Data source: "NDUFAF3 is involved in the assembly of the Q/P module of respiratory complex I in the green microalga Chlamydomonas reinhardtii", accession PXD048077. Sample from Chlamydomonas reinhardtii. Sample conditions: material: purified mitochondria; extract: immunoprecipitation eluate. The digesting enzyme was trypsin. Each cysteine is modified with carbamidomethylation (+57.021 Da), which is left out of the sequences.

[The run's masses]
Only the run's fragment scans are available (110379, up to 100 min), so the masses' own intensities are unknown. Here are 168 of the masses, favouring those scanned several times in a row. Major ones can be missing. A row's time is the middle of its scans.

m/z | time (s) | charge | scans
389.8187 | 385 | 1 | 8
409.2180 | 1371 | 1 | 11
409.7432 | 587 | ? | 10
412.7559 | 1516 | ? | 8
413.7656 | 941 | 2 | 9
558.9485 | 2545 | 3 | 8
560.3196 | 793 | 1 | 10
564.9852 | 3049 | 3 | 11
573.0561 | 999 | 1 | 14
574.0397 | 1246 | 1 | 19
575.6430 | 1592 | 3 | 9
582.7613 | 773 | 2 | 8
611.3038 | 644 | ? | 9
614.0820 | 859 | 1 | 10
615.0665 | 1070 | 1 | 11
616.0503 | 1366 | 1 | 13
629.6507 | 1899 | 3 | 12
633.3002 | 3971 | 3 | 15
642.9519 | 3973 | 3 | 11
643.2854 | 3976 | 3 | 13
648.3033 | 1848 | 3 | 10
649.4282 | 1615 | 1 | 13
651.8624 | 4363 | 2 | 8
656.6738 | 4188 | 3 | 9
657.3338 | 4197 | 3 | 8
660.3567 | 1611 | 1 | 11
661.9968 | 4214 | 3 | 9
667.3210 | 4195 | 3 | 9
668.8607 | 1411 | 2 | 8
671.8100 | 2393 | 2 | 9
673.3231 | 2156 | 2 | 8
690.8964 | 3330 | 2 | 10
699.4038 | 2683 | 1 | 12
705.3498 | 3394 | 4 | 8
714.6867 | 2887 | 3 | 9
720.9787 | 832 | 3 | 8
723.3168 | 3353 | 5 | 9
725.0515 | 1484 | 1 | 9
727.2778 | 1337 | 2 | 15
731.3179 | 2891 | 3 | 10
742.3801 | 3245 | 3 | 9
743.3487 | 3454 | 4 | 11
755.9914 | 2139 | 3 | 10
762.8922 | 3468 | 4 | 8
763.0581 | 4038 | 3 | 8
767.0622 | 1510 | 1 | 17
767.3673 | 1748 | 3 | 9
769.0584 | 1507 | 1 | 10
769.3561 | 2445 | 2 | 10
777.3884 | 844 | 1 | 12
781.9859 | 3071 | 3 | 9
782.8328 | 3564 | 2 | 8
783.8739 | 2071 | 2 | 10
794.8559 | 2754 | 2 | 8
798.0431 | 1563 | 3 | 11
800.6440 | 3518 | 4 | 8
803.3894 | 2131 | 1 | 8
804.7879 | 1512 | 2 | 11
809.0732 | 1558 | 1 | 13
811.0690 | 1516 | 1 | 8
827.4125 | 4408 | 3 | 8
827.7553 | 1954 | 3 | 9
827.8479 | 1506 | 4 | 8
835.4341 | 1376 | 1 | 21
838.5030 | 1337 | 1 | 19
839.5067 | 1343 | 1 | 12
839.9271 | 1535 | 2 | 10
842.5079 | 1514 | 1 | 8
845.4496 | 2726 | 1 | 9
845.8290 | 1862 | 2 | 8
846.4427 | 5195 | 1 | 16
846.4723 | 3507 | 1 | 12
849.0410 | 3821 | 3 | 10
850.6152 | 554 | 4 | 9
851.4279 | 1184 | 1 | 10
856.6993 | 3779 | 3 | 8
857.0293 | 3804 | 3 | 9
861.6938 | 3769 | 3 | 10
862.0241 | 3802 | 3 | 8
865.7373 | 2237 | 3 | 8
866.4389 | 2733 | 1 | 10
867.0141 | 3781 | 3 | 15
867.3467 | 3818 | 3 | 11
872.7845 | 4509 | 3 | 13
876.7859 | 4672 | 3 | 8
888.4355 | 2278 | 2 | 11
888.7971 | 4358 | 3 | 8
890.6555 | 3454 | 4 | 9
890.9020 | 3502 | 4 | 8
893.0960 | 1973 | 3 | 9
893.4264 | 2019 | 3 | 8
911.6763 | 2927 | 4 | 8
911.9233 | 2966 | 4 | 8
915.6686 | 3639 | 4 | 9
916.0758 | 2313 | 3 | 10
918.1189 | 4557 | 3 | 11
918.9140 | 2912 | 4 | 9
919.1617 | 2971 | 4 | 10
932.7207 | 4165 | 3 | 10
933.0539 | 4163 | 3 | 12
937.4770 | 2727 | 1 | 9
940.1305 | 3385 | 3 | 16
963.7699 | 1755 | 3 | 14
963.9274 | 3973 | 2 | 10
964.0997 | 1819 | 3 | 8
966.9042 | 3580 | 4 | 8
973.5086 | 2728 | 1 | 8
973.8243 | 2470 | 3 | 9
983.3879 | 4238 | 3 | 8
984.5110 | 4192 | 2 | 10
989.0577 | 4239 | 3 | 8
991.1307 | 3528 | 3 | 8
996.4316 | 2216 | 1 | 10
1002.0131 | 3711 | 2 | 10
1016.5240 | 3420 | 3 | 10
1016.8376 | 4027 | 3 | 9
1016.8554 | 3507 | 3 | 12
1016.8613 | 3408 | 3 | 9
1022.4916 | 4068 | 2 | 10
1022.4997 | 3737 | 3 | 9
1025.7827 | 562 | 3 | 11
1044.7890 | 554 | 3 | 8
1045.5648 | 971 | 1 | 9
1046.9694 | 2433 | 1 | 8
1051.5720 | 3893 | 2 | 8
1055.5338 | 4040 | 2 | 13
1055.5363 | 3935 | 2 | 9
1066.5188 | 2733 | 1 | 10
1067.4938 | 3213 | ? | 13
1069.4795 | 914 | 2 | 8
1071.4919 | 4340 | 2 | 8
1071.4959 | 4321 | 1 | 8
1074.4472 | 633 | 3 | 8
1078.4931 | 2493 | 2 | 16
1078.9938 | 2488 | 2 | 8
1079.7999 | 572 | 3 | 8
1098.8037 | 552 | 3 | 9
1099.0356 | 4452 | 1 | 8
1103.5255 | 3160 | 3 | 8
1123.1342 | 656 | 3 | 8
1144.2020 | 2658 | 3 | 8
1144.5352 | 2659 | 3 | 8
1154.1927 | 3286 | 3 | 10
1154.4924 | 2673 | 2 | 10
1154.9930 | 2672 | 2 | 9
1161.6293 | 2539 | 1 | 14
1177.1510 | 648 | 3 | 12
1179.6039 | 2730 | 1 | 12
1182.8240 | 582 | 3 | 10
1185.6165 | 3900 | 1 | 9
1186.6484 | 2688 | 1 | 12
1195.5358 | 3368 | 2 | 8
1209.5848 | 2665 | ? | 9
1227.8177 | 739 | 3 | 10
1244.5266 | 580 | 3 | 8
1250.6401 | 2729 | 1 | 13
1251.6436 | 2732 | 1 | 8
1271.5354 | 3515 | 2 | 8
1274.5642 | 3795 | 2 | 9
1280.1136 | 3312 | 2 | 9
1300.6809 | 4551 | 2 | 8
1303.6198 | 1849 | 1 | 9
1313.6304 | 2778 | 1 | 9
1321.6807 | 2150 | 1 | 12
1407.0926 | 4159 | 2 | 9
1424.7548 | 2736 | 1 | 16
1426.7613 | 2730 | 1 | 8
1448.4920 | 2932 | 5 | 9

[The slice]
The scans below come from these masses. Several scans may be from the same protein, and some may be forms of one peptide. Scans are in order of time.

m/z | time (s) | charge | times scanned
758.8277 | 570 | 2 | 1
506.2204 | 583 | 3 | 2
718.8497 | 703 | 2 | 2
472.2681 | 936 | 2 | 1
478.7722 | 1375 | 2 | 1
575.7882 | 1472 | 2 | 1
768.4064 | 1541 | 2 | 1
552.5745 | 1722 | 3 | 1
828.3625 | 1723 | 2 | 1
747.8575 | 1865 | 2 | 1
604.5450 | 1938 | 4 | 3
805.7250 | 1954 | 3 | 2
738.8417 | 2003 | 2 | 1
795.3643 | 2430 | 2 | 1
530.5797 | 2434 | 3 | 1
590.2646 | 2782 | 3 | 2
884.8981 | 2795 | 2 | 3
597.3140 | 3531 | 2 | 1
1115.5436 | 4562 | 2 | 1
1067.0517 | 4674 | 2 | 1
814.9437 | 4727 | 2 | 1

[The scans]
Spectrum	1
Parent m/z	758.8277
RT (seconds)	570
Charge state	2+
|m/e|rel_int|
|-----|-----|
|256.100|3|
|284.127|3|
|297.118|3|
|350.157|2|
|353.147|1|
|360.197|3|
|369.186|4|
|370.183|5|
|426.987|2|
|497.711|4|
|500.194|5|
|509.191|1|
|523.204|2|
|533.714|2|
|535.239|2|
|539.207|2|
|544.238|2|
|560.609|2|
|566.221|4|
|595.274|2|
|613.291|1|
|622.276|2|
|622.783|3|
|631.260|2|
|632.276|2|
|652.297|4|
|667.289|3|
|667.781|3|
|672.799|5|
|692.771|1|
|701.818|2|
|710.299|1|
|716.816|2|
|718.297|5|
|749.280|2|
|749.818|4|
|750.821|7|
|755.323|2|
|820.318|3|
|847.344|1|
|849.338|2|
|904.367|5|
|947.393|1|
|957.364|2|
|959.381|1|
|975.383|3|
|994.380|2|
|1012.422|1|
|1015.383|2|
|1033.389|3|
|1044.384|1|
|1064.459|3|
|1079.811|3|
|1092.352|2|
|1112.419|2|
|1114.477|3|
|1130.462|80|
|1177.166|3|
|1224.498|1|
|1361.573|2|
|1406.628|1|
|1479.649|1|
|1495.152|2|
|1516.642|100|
Putative peptide: DGTLPEGESSGHGHH - 99%
From: Uncharacterized protein (CHLRE_17g725400v5, A8J6N0)
Annotated peaks: 350.16 -> y3 | 544.24 -> y5 | 718.30 -> y7 | 847.34 -> y8 | 904.37 -> y9 | 1130.46 -> y11 | 622.28 -> y12++ | 672.80 -> y13++ | 1361.57 -> b14 | 595.27 -> b6-H2O | 652.30 -> b7-H2O | 1012.42 -> b11-H2O | 749.82 -> precursor-H2O++ | 1516.64 -> precursor

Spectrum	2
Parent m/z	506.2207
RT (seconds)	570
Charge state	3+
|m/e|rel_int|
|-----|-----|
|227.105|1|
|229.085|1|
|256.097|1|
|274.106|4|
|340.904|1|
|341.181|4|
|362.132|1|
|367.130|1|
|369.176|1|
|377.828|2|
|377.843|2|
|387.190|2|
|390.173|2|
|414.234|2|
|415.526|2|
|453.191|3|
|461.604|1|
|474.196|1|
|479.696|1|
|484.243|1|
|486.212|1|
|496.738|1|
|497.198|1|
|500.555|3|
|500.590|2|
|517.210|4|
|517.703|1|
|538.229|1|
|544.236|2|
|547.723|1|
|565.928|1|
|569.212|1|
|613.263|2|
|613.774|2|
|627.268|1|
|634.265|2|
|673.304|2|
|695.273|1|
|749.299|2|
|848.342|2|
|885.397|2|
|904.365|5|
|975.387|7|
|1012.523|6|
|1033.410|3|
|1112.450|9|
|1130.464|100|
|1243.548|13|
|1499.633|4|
The same neutral mass as scan 1, in a different charge state and at about the same time. The peaks in common include scan 1's y5, y9 and y11.
Putative peptide: DGTLPEGESSGHGHH - 90%
From: Uncharacterized protein (CHLRE_17g725400v5, A8J6N0)
Annotated peaks: 544.24 -> y5 | 904.37 -> y9 | 1033.41 -> y10 | 517.21 -> y10++ | 1130.46 -> y11 | 1243.55 -> y12 | 274.11 -> b3 | 387.19 -> b4 | 484.24 -> b5 | 613.26 -> y6-H2O | 1112.45 -> y11-H2O | 256.10 -> b3-H2O | 369.18 -> b4-H2O | 227.11 -> internal PE

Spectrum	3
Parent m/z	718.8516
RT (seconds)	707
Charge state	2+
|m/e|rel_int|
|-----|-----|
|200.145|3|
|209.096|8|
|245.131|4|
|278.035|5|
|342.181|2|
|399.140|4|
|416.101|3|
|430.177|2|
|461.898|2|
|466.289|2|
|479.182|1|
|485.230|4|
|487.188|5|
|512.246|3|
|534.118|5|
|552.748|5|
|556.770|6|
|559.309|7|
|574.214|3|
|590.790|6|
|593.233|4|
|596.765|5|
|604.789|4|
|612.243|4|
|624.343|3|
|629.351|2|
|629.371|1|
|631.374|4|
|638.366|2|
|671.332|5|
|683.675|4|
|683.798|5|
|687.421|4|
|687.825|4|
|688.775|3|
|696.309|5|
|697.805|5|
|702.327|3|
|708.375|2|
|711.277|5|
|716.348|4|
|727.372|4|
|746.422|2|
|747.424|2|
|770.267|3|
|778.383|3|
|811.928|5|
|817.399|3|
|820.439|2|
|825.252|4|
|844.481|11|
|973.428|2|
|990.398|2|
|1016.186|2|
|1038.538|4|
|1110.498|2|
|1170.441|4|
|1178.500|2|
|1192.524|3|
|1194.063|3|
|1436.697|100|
Putative peptide: TCHGHPTLSEAVK - 90%
From: Dihydrolipoyl dehydrogenase (CHLRE_18g749847v5, A8J1T4)
Annotated peaks: 747.42 -> y7 | 844.48 -> y8 | 1038.54 -> y10 | 399.14 -> b3 | 593.23 -> b5 | 629.35 -> y6-NH3 | 973.43 -> b9-H2O | 1436.70 -> precursor

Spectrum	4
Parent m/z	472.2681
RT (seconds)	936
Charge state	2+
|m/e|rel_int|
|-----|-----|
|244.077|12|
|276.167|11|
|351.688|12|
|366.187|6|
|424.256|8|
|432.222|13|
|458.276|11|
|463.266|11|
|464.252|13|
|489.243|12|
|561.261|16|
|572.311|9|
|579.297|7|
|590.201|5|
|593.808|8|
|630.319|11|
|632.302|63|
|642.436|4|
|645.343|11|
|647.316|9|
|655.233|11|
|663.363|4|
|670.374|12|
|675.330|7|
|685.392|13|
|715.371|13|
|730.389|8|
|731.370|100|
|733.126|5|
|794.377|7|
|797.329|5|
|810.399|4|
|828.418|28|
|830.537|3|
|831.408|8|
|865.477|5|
Putative peptide: VLVAEAEGR - 98%
From: Cilia- and flagella-associated protein 61 (CFAP61, A8IF44)
Annotated peaks: 432.22 -> y4 | 561.26 -> y5 | 632.30 -> y6 | 731.37 -> y7 | 366.19 -> y7++ | 463.27 -> precursor-H2O++

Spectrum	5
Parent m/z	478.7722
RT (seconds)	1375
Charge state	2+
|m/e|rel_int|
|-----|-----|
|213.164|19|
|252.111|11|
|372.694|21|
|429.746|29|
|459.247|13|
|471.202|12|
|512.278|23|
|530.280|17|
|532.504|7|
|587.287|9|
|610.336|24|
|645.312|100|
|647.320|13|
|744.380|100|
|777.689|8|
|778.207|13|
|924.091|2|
Putative peptide: VIVDAHFR - 99%
From: Dihydrolipoyl dehydrogenase (CHLRE_18g749847v5, A8J1T4)
Annotated peaks: 459.25 -> y3 | 530.28 -> y4 | 645.31 -> y5 | 744.38 -> y6 | 372.69 -> y6++ | 471.20 -> internal DAHF

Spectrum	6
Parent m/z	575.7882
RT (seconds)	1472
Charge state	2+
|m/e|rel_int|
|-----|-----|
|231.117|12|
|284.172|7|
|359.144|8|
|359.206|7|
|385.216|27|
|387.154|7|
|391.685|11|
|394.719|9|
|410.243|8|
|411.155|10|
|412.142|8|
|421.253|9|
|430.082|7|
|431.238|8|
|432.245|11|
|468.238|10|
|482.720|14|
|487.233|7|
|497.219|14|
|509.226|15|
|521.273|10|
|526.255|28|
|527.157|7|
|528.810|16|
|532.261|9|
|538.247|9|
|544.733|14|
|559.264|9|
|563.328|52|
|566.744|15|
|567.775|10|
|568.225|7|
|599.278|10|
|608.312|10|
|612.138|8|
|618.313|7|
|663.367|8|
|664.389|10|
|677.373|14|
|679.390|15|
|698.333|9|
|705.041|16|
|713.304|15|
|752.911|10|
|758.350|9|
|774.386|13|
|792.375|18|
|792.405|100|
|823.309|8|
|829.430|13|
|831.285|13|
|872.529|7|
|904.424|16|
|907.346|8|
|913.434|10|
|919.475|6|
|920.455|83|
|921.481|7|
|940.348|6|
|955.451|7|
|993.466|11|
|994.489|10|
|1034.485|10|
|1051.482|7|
Putative peptide: VMQN(+0.98)NAAVFR - 90%; VMQ(+0.98)NNAAVFR - 5%
Too few site-determining ions to place the modification firmly.
From: Succinate dehydrogenase [ubiquinone] flavoprotein subunit, mitochondrial (CHLRE_14g619133v5, A8HP06)
Annotated peaks under the best match: 421.25 -> y3 | 563.33 -> y5 | 677.37 -> y6 | 792.41 -> y7 | 920.46 -> y8 | 1051.48 -> y9 | 526.26 -> y9++ | 231.12 -> b2 | 1034.49 -> y9-NH3 | 713.30 -> b7-NH3

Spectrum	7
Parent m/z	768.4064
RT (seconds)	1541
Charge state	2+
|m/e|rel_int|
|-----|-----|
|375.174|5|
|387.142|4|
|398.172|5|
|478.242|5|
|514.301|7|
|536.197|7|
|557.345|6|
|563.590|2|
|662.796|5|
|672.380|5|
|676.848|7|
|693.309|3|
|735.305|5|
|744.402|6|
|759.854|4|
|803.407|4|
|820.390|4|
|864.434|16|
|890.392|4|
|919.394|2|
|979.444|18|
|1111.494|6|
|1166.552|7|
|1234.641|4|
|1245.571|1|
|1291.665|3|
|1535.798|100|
Putative peptide: ALLKMDPTTSETTK - 60%
From: F-ATPase gamma subunit (CHLRE_15g635850v5, A0A2K3CWG2), if the peptide is right
Annotated peaks: 478.24 -> y4 | 864.43 -> y8 | 979.44 -> y9 | 557.35 -> b5 | 672.38 -> b6 | 1535.80 -> precursor

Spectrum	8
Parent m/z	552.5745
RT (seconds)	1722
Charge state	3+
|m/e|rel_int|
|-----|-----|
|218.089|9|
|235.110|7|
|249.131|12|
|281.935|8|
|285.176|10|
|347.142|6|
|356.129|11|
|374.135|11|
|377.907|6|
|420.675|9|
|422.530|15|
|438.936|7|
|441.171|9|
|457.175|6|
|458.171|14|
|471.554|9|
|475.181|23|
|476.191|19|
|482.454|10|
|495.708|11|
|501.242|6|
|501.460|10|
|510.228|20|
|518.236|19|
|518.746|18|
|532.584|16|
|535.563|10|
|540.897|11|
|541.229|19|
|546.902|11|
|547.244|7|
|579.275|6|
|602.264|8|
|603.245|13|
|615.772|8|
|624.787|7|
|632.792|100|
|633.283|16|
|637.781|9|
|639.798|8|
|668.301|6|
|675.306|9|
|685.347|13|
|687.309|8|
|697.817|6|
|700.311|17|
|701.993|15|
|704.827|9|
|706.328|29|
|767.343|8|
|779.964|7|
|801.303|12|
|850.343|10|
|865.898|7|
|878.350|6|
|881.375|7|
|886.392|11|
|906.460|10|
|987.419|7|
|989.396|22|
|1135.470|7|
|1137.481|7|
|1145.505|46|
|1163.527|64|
Putative peptide: EDFTQRDDANWMK - 90%
From: Succinate dehydrogenase [ubiquinone] flavoprotein subunit, mitochondrial (CHLRE_14g619133v5, A8HP06)
Annotated peaks: 518.24 -> y8++ | 1163.53 -> y9 | 632.79 -> y10++ | 706.33 -> y11++ | 1145.51 -> y9-H2O | 697.82 -> y11-NH3++ | 374.14 -> b3-H2O | 475.18 -> b4-H2O | 603.25 -> b5-H2O | 989.40 -> b8-H2O | 546.90 -> precursor-NH3+++ | 501.24 -> internal TQRD

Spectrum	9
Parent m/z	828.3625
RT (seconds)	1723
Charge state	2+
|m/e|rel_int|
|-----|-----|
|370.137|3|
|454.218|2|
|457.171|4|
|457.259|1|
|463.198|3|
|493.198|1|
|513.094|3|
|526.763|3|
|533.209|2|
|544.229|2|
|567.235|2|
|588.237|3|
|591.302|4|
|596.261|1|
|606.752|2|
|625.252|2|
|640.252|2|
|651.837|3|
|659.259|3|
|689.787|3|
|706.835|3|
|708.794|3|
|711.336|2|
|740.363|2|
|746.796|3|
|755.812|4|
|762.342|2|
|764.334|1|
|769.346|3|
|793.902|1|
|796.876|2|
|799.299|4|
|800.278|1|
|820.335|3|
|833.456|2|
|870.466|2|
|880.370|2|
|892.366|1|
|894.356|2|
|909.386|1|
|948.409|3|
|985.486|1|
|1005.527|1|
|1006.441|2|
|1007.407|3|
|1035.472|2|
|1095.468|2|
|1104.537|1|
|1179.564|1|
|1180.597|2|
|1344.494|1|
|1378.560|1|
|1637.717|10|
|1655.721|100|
Putative peptide: EDFTQRDDANWMK - 90%
From: Succinate dehydrogenase [ubiquinone] flavoprotein subunit, mitochondrial (CHLRE_14g619133v5, A8HP06)
Annotated peaks: 764.33 -> y6 | 1035.47 -> y8 | 493.20 -> b4 | 892.37 -> b7 | 1007.41 -> b8 | 1378.56 -> b11 | 689.79 -> b11++ | 588.24 -> b10-NH3++ | 746.80 -> b12-NH3++ | 1655.72 -> precursor

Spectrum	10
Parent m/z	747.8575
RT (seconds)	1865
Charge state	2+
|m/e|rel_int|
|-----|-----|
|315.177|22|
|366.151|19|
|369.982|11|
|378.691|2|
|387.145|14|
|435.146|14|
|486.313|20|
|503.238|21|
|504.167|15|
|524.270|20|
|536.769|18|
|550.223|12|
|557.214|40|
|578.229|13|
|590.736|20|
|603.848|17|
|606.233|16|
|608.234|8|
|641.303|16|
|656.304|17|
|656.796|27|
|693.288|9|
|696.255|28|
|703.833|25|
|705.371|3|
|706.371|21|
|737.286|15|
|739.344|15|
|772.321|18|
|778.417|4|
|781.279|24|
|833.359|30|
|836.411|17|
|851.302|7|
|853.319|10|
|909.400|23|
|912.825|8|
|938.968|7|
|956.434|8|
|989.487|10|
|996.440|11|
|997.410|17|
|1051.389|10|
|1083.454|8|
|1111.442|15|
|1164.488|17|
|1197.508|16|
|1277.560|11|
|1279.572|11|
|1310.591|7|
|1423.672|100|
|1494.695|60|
Putative peptide: ALLNSSHMYMEAK - 99%
From: Dihydrolipoyl dehydrogenase (CHLRE_18g749847v5, A8J1T4)
Annotated peaks: 641.30 -> y5 | 909.40 -> y7 | 996.44 -> y8 | 1083.45 -> y9 | 1197.51 -> y10 | 1310.59 -> y11 | 1423.67 -> y12 | 1277.56 -> b11 | 590.74 -> y10-NH3++ | 703.83 -> y12-NH3++ | 705.37 -> b7-H2O | 836.41 -> b8-H2O | 739.34 -> precursor-NH3++

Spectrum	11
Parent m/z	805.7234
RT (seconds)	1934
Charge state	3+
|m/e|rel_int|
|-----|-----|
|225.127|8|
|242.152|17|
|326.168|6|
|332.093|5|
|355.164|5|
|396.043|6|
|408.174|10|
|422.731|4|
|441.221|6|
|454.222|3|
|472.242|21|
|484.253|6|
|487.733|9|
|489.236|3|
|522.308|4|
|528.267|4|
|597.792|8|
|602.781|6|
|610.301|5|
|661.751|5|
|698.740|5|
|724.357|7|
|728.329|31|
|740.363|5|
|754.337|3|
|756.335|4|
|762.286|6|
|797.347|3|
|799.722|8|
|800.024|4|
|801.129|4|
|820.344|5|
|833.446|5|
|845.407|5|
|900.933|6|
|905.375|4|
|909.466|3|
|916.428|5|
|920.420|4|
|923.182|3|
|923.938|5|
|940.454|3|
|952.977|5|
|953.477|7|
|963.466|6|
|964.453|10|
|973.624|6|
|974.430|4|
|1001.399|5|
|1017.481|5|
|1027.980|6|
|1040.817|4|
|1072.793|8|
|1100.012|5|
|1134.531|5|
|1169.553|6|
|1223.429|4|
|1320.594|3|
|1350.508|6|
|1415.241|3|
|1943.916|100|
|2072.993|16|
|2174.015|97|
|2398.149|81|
Putative peptide: QLTEPSGNRLDAYEIEASHER - 90%
From: F-ATPase gamma subunit (CHLRE_15g635850v5, A0A2K3CWG2)
Annotated peaks: 441.22 -> y3 | 728.33 -> y6 | 602.78 -> y10++ | 923.94 -> y16++ | 1943.92 -> y17 | 2072.99 -> y18 | 2174.02 -> y19 | 242.15 -> b2 | 472.24 -> b4 | 963.47 -> y17-H2O++ | 1027.98 -> y18-H2O++ | 225.13 -> b2-NH3 | 326.17 -> b3-NH3 | 454.22 -> b4-H2O | 597.79 -> b11-NH3++ | 799.72 -> precursor-H2O+++

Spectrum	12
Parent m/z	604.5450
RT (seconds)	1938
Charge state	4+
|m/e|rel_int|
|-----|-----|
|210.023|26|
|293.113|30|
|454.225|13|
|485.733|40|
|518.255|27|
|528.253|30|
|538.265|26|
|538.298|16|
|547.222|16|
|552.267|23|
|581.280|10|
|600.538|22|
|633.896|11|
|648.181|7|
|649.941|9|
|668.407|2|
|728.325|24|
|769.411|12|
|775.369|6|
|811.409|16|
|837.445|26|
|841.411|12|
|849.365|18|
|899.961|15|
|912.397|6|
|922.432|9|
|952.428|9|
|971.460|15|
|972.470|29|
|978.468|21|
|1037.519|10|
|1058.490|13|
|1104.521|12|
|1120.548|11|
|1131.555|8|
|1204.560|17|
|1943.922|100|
Putative peptide: QLTEPSGNRLDAYEIEASHER - 90%
From: F-ATPase gamma subunit (CHLRE_15g635850v5, A0A2K3CWG2)
Annotated peaks: 528.25 -> y4 | 841.41 -> y7 | 485.73 -> y8++ | 1204.56 -> y10 | 1943.92 -> y17 | 972.47 -> y17++ | 581.28 -> y5-H2O | 454.23 -> b4-H2O | 552.27 -> b5-NH3 | 293.11 -> internal YE

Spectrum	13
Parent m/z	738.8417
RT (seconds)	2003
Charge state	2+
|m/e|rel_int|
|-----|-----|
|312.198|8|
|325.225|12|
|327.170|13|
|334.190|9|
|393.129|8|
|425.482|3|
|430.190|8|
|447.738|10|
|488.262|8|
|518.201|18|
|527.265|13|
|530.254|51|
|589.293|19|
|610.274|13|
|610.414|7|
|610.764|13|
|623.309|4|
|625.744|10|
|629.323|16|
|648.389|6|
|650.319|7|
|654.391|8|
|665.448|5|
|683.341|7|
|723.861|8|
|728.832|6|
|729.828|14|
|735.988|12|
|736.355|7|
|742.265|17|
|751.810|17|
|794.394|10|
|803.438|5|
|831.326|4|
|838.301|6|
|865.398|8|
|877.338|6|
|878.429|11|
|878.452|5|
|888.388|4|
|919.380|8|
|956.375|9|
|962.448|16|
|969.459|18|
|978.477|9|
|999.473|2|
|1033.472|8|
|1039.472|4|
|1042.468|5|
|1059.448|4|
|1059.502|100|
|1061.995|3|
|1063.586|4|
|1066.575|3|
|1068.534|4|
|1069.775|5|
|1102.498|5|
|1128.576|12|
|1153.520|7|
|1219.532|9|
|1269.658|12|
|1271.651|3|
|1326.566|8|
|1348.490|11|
Putative peptide: SGLCPPEFHYNR - 99%
From: Uncharacterized protein (CHLRE_17g725400v5, A8J6N0)
Annotated peaks: 589.29 -> y4 | 736.36 -> y5 | 865.40 -> y6 | 962.45 -> y7 | 1059.50 -> y8 | 530.25 -> y8++ | 1219.53 -> y9 | 610.27 -> y9++ | 888.39 -> b8 | 1042.47 -> y8-NH3 | 729.83 -> precursor-H2O++

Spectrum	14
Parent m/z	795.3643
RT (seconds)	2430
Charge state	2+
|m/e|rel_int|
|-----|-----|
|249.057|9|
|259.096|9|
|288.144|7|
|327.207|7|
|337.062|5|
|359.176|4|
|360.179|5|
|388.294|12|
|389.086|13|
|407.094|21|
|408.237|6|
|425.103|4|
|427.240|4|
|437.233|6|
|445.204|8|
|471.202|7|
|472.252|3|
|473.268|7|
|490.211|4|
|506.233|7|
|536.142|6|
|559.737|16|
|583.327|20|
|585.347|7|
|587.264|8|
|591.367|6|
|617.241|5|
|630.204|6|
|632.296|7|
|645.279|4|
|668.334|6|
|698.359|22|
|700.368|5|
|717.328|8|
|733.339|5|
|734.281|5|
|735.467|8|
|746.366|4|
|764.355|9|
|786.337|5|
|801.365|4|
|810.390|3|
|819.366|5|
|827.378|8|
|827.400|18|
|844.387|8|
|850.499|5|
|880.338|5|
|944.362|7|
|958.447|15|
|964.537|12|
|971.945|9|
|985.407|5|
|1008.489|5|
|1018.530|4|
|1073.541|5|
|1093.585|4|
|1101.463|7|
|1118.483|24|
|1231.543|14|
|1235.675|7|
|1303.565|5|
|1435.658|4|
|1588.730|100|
Putative peptide: GVMALCMEDGTLHR - 99%
From: Succinate dehydrogenase [ubiquinone] flavoprotein subunit, mitochondrial (CHLRE_14g619133v5, A8HP06)
Annotated peaks: 583.33 -> y5 | 698.36 -> y6 | 827.40 -> y7 | 958.45 -> y8 | 1118.48 -> y9 | 559.74 -> y9++ | 1231.54 -> y10 | 717.33 -> y12++ | 359.18 -> b4 | 472.25 -> b5 | 632.30 -> b6 | 408.24 -> y3-NH3 | 810.39 -> y7-NH3 | 471.20 -> y8-NH3++ | 1101.46 -> y9-NH3

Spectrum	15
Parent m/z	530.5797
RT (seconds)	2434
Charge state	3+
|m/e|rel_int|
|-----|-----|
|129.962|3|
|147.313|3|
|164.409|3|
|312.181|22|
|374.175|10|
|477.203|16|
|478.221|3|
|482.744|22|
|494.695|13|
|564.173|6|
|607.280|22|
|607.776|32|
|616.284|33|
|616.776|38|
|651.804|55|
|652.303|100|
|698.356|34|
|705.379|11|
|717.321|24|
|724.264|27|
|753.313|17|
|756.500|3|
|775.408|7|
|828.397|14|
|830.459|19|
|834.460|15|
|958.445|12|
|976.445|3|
The same neutral mass as scan 14, in a different charge state and at about the same time. Shared peaks include that scan's y6, y8 and y12++.
Putative peptide: GVMALCMEDGTLHR - 90%
From: Succinate dehydrogenase [ubiquinone] flavoprotein subunit, mitochondrial (CHLRE_14g619133v5, A8HP06)
Annotated peaks: 312.18 -> y2 | 698.36 -> y6 | 958.45 -> y8 | 616.28 -> y10++ | 651.80 -> y11++ | 717.32 -> y12++ | 607.28 -> y10-H2O++ | 607.78 -> y10-NH3++

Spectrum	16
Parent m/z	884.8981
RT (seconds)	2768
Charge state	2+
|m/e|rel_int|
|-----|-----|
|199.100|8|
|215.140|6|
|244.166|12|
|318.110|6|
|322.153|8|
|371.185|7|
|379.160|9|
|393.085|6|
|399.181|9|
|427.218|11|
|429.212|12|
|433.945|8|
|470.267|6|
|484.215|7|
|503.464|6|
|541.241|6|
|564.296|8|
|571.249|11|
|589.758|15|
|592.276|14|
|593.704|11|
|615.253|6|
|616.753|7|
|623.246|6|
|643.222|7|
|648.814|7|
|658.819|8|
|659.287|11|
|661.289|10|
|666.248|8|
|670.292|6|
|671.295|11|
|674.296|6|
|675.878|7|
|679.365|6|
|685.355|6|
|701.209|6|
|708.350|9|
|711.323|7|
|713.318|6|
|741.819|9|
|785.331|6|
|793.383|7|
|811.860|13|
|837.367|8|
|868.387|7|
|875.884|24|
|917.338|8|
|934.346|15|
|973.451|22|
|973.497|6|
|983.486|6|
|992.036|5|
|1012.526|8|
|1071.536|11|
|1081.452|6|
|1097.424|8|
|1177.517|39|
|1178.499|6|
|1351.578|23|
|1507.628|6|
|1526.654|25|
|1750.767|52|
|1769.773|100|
Putative peptide: EIWYPHGGFYCDPK - 90%
From: Uncharacterized protein (CHLRE_17g725400v5, A8J6N0)
Annotated peaks: 244.17 -> y2 | 1177.52 -> y10 | 1526.65 -> y12 | 429.21 -> b3 | 592.28 -> b4 | 811.86 -> y13-NH3++ | 1507.63 -> b12-H2O | 215.14 -> a2 | 875.88 -> precursor-H2O++ | 399.18 -> internal HGGF

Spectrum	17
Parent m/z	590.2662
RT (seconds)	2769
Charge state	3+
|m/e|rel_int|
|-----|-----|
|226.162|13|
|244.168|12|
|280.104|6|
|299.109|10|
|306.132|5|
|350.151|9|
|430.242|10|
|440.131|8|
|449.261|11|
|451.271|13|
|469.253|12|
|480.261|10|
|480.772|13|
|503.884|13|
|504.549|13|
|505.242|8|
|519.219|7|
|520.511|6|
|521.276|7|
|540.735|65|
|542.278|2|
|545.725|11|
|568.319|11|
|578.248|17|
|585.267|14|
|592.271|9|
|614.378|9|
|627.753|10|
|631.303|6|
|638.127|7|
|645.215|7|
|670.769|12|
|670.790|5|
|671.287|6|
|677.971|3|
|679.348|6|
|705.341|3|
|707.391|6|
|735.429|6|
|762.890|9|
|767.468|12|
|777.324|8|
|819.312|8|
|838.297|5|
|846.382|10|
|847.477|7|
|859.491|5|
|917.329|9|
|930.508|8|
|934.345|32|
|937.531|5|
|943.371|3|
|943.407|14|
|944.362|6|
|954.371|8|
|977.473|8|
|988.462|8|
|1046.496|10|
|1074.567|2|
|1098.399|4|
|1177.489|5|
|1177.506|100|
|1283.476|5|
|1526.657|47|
Same neutral mass as scan 16, in a different charge state and at about the same time. Shared peaks include scan 16's b4, y2, y10 and y12.
Putative peptide: EIWYPHGGFYCDPK - 99%
From: Uncharacterized protein (CHLRE_17g725400v5, A8J6N0)
Annotated peaks: 244.17 -> y2 | 519.22 -> y4 | 943.41 -> y8 | 540.74 -> y9++ | 1177.51 -> y10 | 670.79 -> y11++ | 1526.66 -> y12 | 592.27 -> b4 | 671.29 -> y11++ 13C

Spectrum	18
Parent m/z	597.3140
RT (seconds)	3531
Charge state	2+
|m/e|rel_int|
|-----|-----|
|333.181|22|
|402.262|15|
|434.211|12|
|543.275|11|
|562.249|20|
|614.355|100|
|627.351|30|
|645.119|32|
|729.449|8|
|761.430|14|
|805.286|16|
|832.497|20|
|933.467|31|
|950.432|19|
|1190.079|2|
Putative peptide: LFGDFPAIEGK - 90%
From: F-ATPase gamma subunit (CHLRE_15g635850v5, A0A2K3CWG2)
Annotated peaks: 333.18 -> y3 | 614.36 -> y6 | 761.43 -> y7 | 933.47 -> y9

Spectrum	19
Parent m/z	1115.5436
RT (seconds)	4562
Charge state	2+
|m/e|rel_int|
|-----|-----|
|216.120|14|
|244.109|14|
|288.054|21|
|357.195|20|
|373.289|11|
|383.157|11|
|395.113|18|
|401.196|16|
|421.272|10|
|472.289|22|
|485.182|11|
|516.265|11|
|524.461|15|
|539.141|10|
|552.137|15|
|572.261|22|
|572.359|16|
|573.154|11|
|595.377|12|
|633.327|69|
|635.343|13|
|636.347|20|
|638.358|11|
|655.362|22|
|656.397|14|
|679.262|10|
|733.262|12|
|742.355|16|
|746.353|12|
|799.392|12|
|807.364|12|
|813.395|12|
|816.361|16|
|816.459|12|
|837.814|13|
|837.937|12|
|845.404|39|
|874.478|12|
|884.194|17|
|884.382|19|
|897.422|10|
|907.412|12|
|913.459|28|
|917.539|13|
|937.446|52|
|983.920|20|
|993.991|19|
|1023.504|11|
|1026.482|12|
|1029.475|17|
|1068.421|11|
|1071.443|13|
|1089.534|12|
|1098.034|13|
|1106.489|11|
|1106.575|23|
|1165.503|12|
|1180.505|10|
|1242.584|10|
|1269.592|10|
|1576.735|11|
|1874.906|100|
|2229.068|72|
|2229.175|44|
Putative peptide: GWIPSIMWNSNVPDPVDFR - 90%
From: Uncharacterized protein (CHLRE_17g725400v5, A8J6N0)
Annotated peaks: 633.33 -> y5 | 845.40 -> y7 | 1576.74 -> y13 | 937.45 -> y16++ | 993.99 -> y17++ | 244.11 -> b2 | 357.20 -> b3 | 1242.58 -> y11-NH3 | 636.35 -> b6-H2O | 1269.59 -> b11-NH3

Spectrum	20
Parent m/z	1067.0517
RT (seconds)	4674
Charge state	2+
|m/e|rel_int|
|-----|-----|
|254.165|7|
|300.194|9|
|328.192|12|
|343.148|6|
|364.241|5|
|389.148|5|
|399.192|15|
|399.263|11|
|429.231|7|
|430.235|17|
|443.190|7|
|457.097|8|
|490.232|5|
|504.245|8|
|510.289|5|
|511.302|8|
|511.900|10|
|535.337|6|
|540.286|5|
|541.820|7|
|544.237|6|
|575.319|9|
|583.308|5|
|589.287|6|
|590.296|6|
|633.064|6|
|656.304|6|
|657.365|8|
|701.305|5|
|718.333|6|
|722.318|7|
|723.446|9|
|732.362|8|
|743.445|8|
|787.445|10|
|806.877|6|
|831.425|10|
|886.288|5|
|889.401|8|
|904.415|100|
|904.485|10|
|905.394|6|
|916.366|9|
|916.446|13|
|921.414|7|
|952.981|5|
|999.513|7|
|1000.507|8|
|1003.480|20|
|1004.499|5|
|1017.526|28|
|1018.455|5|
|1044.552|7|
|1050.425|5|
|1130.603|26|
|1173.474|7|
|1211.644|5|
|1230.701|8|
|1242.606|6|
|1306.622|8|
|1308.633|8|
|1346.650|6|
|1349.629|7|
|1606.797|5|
Putative peptide: VTVVEFLDNIVPSMDAEVR - 90%
From: Dihydrolipoyl dehydrogenase (CHLRE_18g749847v5, A8J1T4)
Annotated peaks: 589.29 -> y5 | 904.42 -> y8 | 1003.48 -> y9 | 300.19 -> b3 | 399.26 -> b4 | 1017.53 -> b9 | 1130.60 -> b10 | 510.29 -> b5-H2O | 657.37 -> b6-H2O | 999.51 -> b9-H2O | 1000.51 -> b9-NH3 | 1211.64 -> b11-H2O | 429.23 -> internal TVVE

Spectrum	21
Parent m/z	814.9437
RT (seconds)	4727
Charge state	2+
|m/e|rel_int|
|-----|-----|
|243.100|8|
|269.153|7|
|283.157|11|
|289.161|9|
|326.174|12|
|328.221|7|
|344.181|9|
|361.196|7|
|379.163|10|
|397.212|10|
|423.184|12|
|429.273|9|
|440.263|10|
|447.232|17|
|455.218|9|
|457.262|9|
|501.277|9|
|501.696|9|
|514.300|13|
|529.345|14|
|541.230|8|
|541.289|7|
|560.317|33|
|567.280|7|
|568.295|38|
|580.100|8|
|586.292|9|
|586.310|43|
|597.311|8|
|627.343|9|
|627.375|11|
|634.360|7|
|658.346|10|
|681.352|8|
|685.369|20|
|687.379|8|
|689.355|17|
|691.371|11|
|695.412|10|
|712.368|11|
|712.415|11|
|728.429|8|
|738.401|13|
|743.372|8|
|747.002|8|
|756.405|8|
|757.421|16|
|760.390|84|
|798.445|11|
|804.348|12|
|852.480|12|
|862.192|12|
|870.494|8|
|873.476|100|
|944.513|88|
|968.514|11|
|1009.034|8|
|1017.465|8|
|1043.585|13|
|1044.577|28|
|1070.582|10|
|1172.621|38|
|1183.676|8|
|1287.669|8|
Putative peptide: ETLLEVALAELSAGGR - 99%
From: Cilia- and flagella-associated protein 61 (CFAP61, A8IF44)
Annotated peaks: 289.16 -> y3 | 447.23 -> y5 | 560.32 -> y6 | 689.36 -> y7 | 760.39 -> y8 | 873.48 -> y9 | 944.51 -> y10 | 1043.59 -> y11 | 1172.62 -> y12 | 344.18 -> b3 | 457.26 -> b4 | 586.31 -> b5 | 685.37 -> b6 | 756.41 -> b7 | 743.37 -> y8-NH3 | 634.36 -> y13-H2O++ | 326.17 -> b3-H2O | 568.30 -> b5-H2O | 738.40 -> b7-H2O | 328.22 -> internal TLL

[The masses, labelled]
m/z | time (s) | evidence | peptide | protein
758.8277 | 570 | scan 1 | DGTLPEGESSGHGHH | Uncharacterized protein (A8J6N0)
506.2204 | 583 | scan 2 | DGTLPEGESSGHGHH | Uncharacterized protein (A8J6N0)
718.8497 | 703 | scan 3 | TCHGHPTLSEAVK | Dihydrolipoyl dehydrogenase (A8J1T4)
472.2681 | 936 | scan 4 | VLVAEAEGR | CFAP61
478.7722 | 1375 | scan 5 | VIVDAHFR | Dihydrolipoyl dehydrogenase (A8J1T4)
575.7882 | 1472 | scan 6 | VMQN(+0.98)NAAVFR (site uncertain) | Succinate dehydrogenase [ubiquinone] flavoprotein subunit, mitochondrial (A8HP06)
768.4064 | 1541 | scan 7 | ALLKMDPTTSETTK (uncertain) | F-ATPase gamma subunit (A0A2K3CWG2), if the peptide is right
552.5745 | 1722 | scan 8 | EDFTQRDDANWMK | Succinate dehydrogenase [ubiquinone] flavoprotein subunit, mitochondrial (A8HP06)
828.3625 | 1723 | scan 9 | EDFTQRDDANWMK | Succinate dehydrogenase [ubiquinone] flavoprotein subunit, mitochondrial (A8HP06)
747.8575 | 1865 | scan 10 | ALLNSSHMYMEAK | Dihydrolipoyl dehydrogenase (A8J1T4)
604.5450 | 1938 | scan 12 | QLTEPSGNRLDAYEIEASHER | F-ATPase gamma subunit (A0A2K3CWG2)
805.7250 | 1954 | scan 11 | QLTEPSGNRLDAYEIEASHER | F-ATPase gamma subunit (A0A2K3CWG2)
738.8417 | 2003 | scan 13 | SGLCPPEFHYNR | Uncharacterized protein (A8J6N0)
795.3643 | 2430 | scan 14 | GVMALCMEDGTLHR | Succinate dehydrogenase [ubiquinone] flavoprotein subunit, mitochondrial (A8HP06)
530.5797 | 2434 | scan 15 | GVMALCMEDGTLHR | Succinate dehydrogenase [ubiquinone] flavoprotein subunit, mitochondrial (A8HP06)
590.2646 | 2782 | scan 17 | EIWYPHGGFYCDPK | Uncharacterized protein (A8J6N0)
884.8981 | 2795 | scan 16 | EIWYPHGGFYCDPK | Uncharacterized protein (A8J6N0)
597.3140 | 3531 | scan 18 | LFGDFPAIEGK | F-ATPase gamma subunit (A0A2K3CWG2)
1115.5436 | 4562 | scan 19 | GWIPSIMWNSNVPDPVDFR | Uncharacterized protein (A8J6N0)
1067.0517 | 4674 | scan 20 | VTVVEFLDNIVPSMDAEVR | Dihydrolipoyl dehydrogenase (A8J1T4)
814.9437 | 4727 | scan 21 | ETLLEVALAELSAGGR | CFAP61

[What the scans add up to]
- Scans 1, 2, 13, 16, 17 and 19: 4 peptides of Uncharacterized protein (CHLRE_17g725400v5, A8J6N0). These scans cover residues 24-49, 85-103 and 110-124 of its 124 residues.
- Scans 3, 5, 10 and 20: 4 peptides of Dihydrolipoyl dehydrogenase (CHLRE_18g749847v5, A8J1T4). These scans cover residues 86-98, 234-252, 330-337 and 476-488 of its 502 residues.
- Scans 4 and 21: 2 peptides of Cilia- and flagella-associated protein 61 (CFAP61, A8IF44). These scans cover residues 222-230 and 1093-1108 of its 1147 residues.
- Scans 6, 8, 9, 14 and 15: 3 peptides of Succinate dehydrogenase [ubiquinone] flavoprotein subunit, mitochondrial (CHLRE_14g619133v5, A8HP06). These scans cover residues 221-234, 507-516 and 584-596 of its 635 residues.
- Scans 11, 12 and 18: 2 peptides of F-ATPase gamma subunit (CHLRE_15g635850v5, A0A2K3CWG2). These scans cover residues 95-105 and 226-246 of its 343 residues. Scan 7 may belong here too.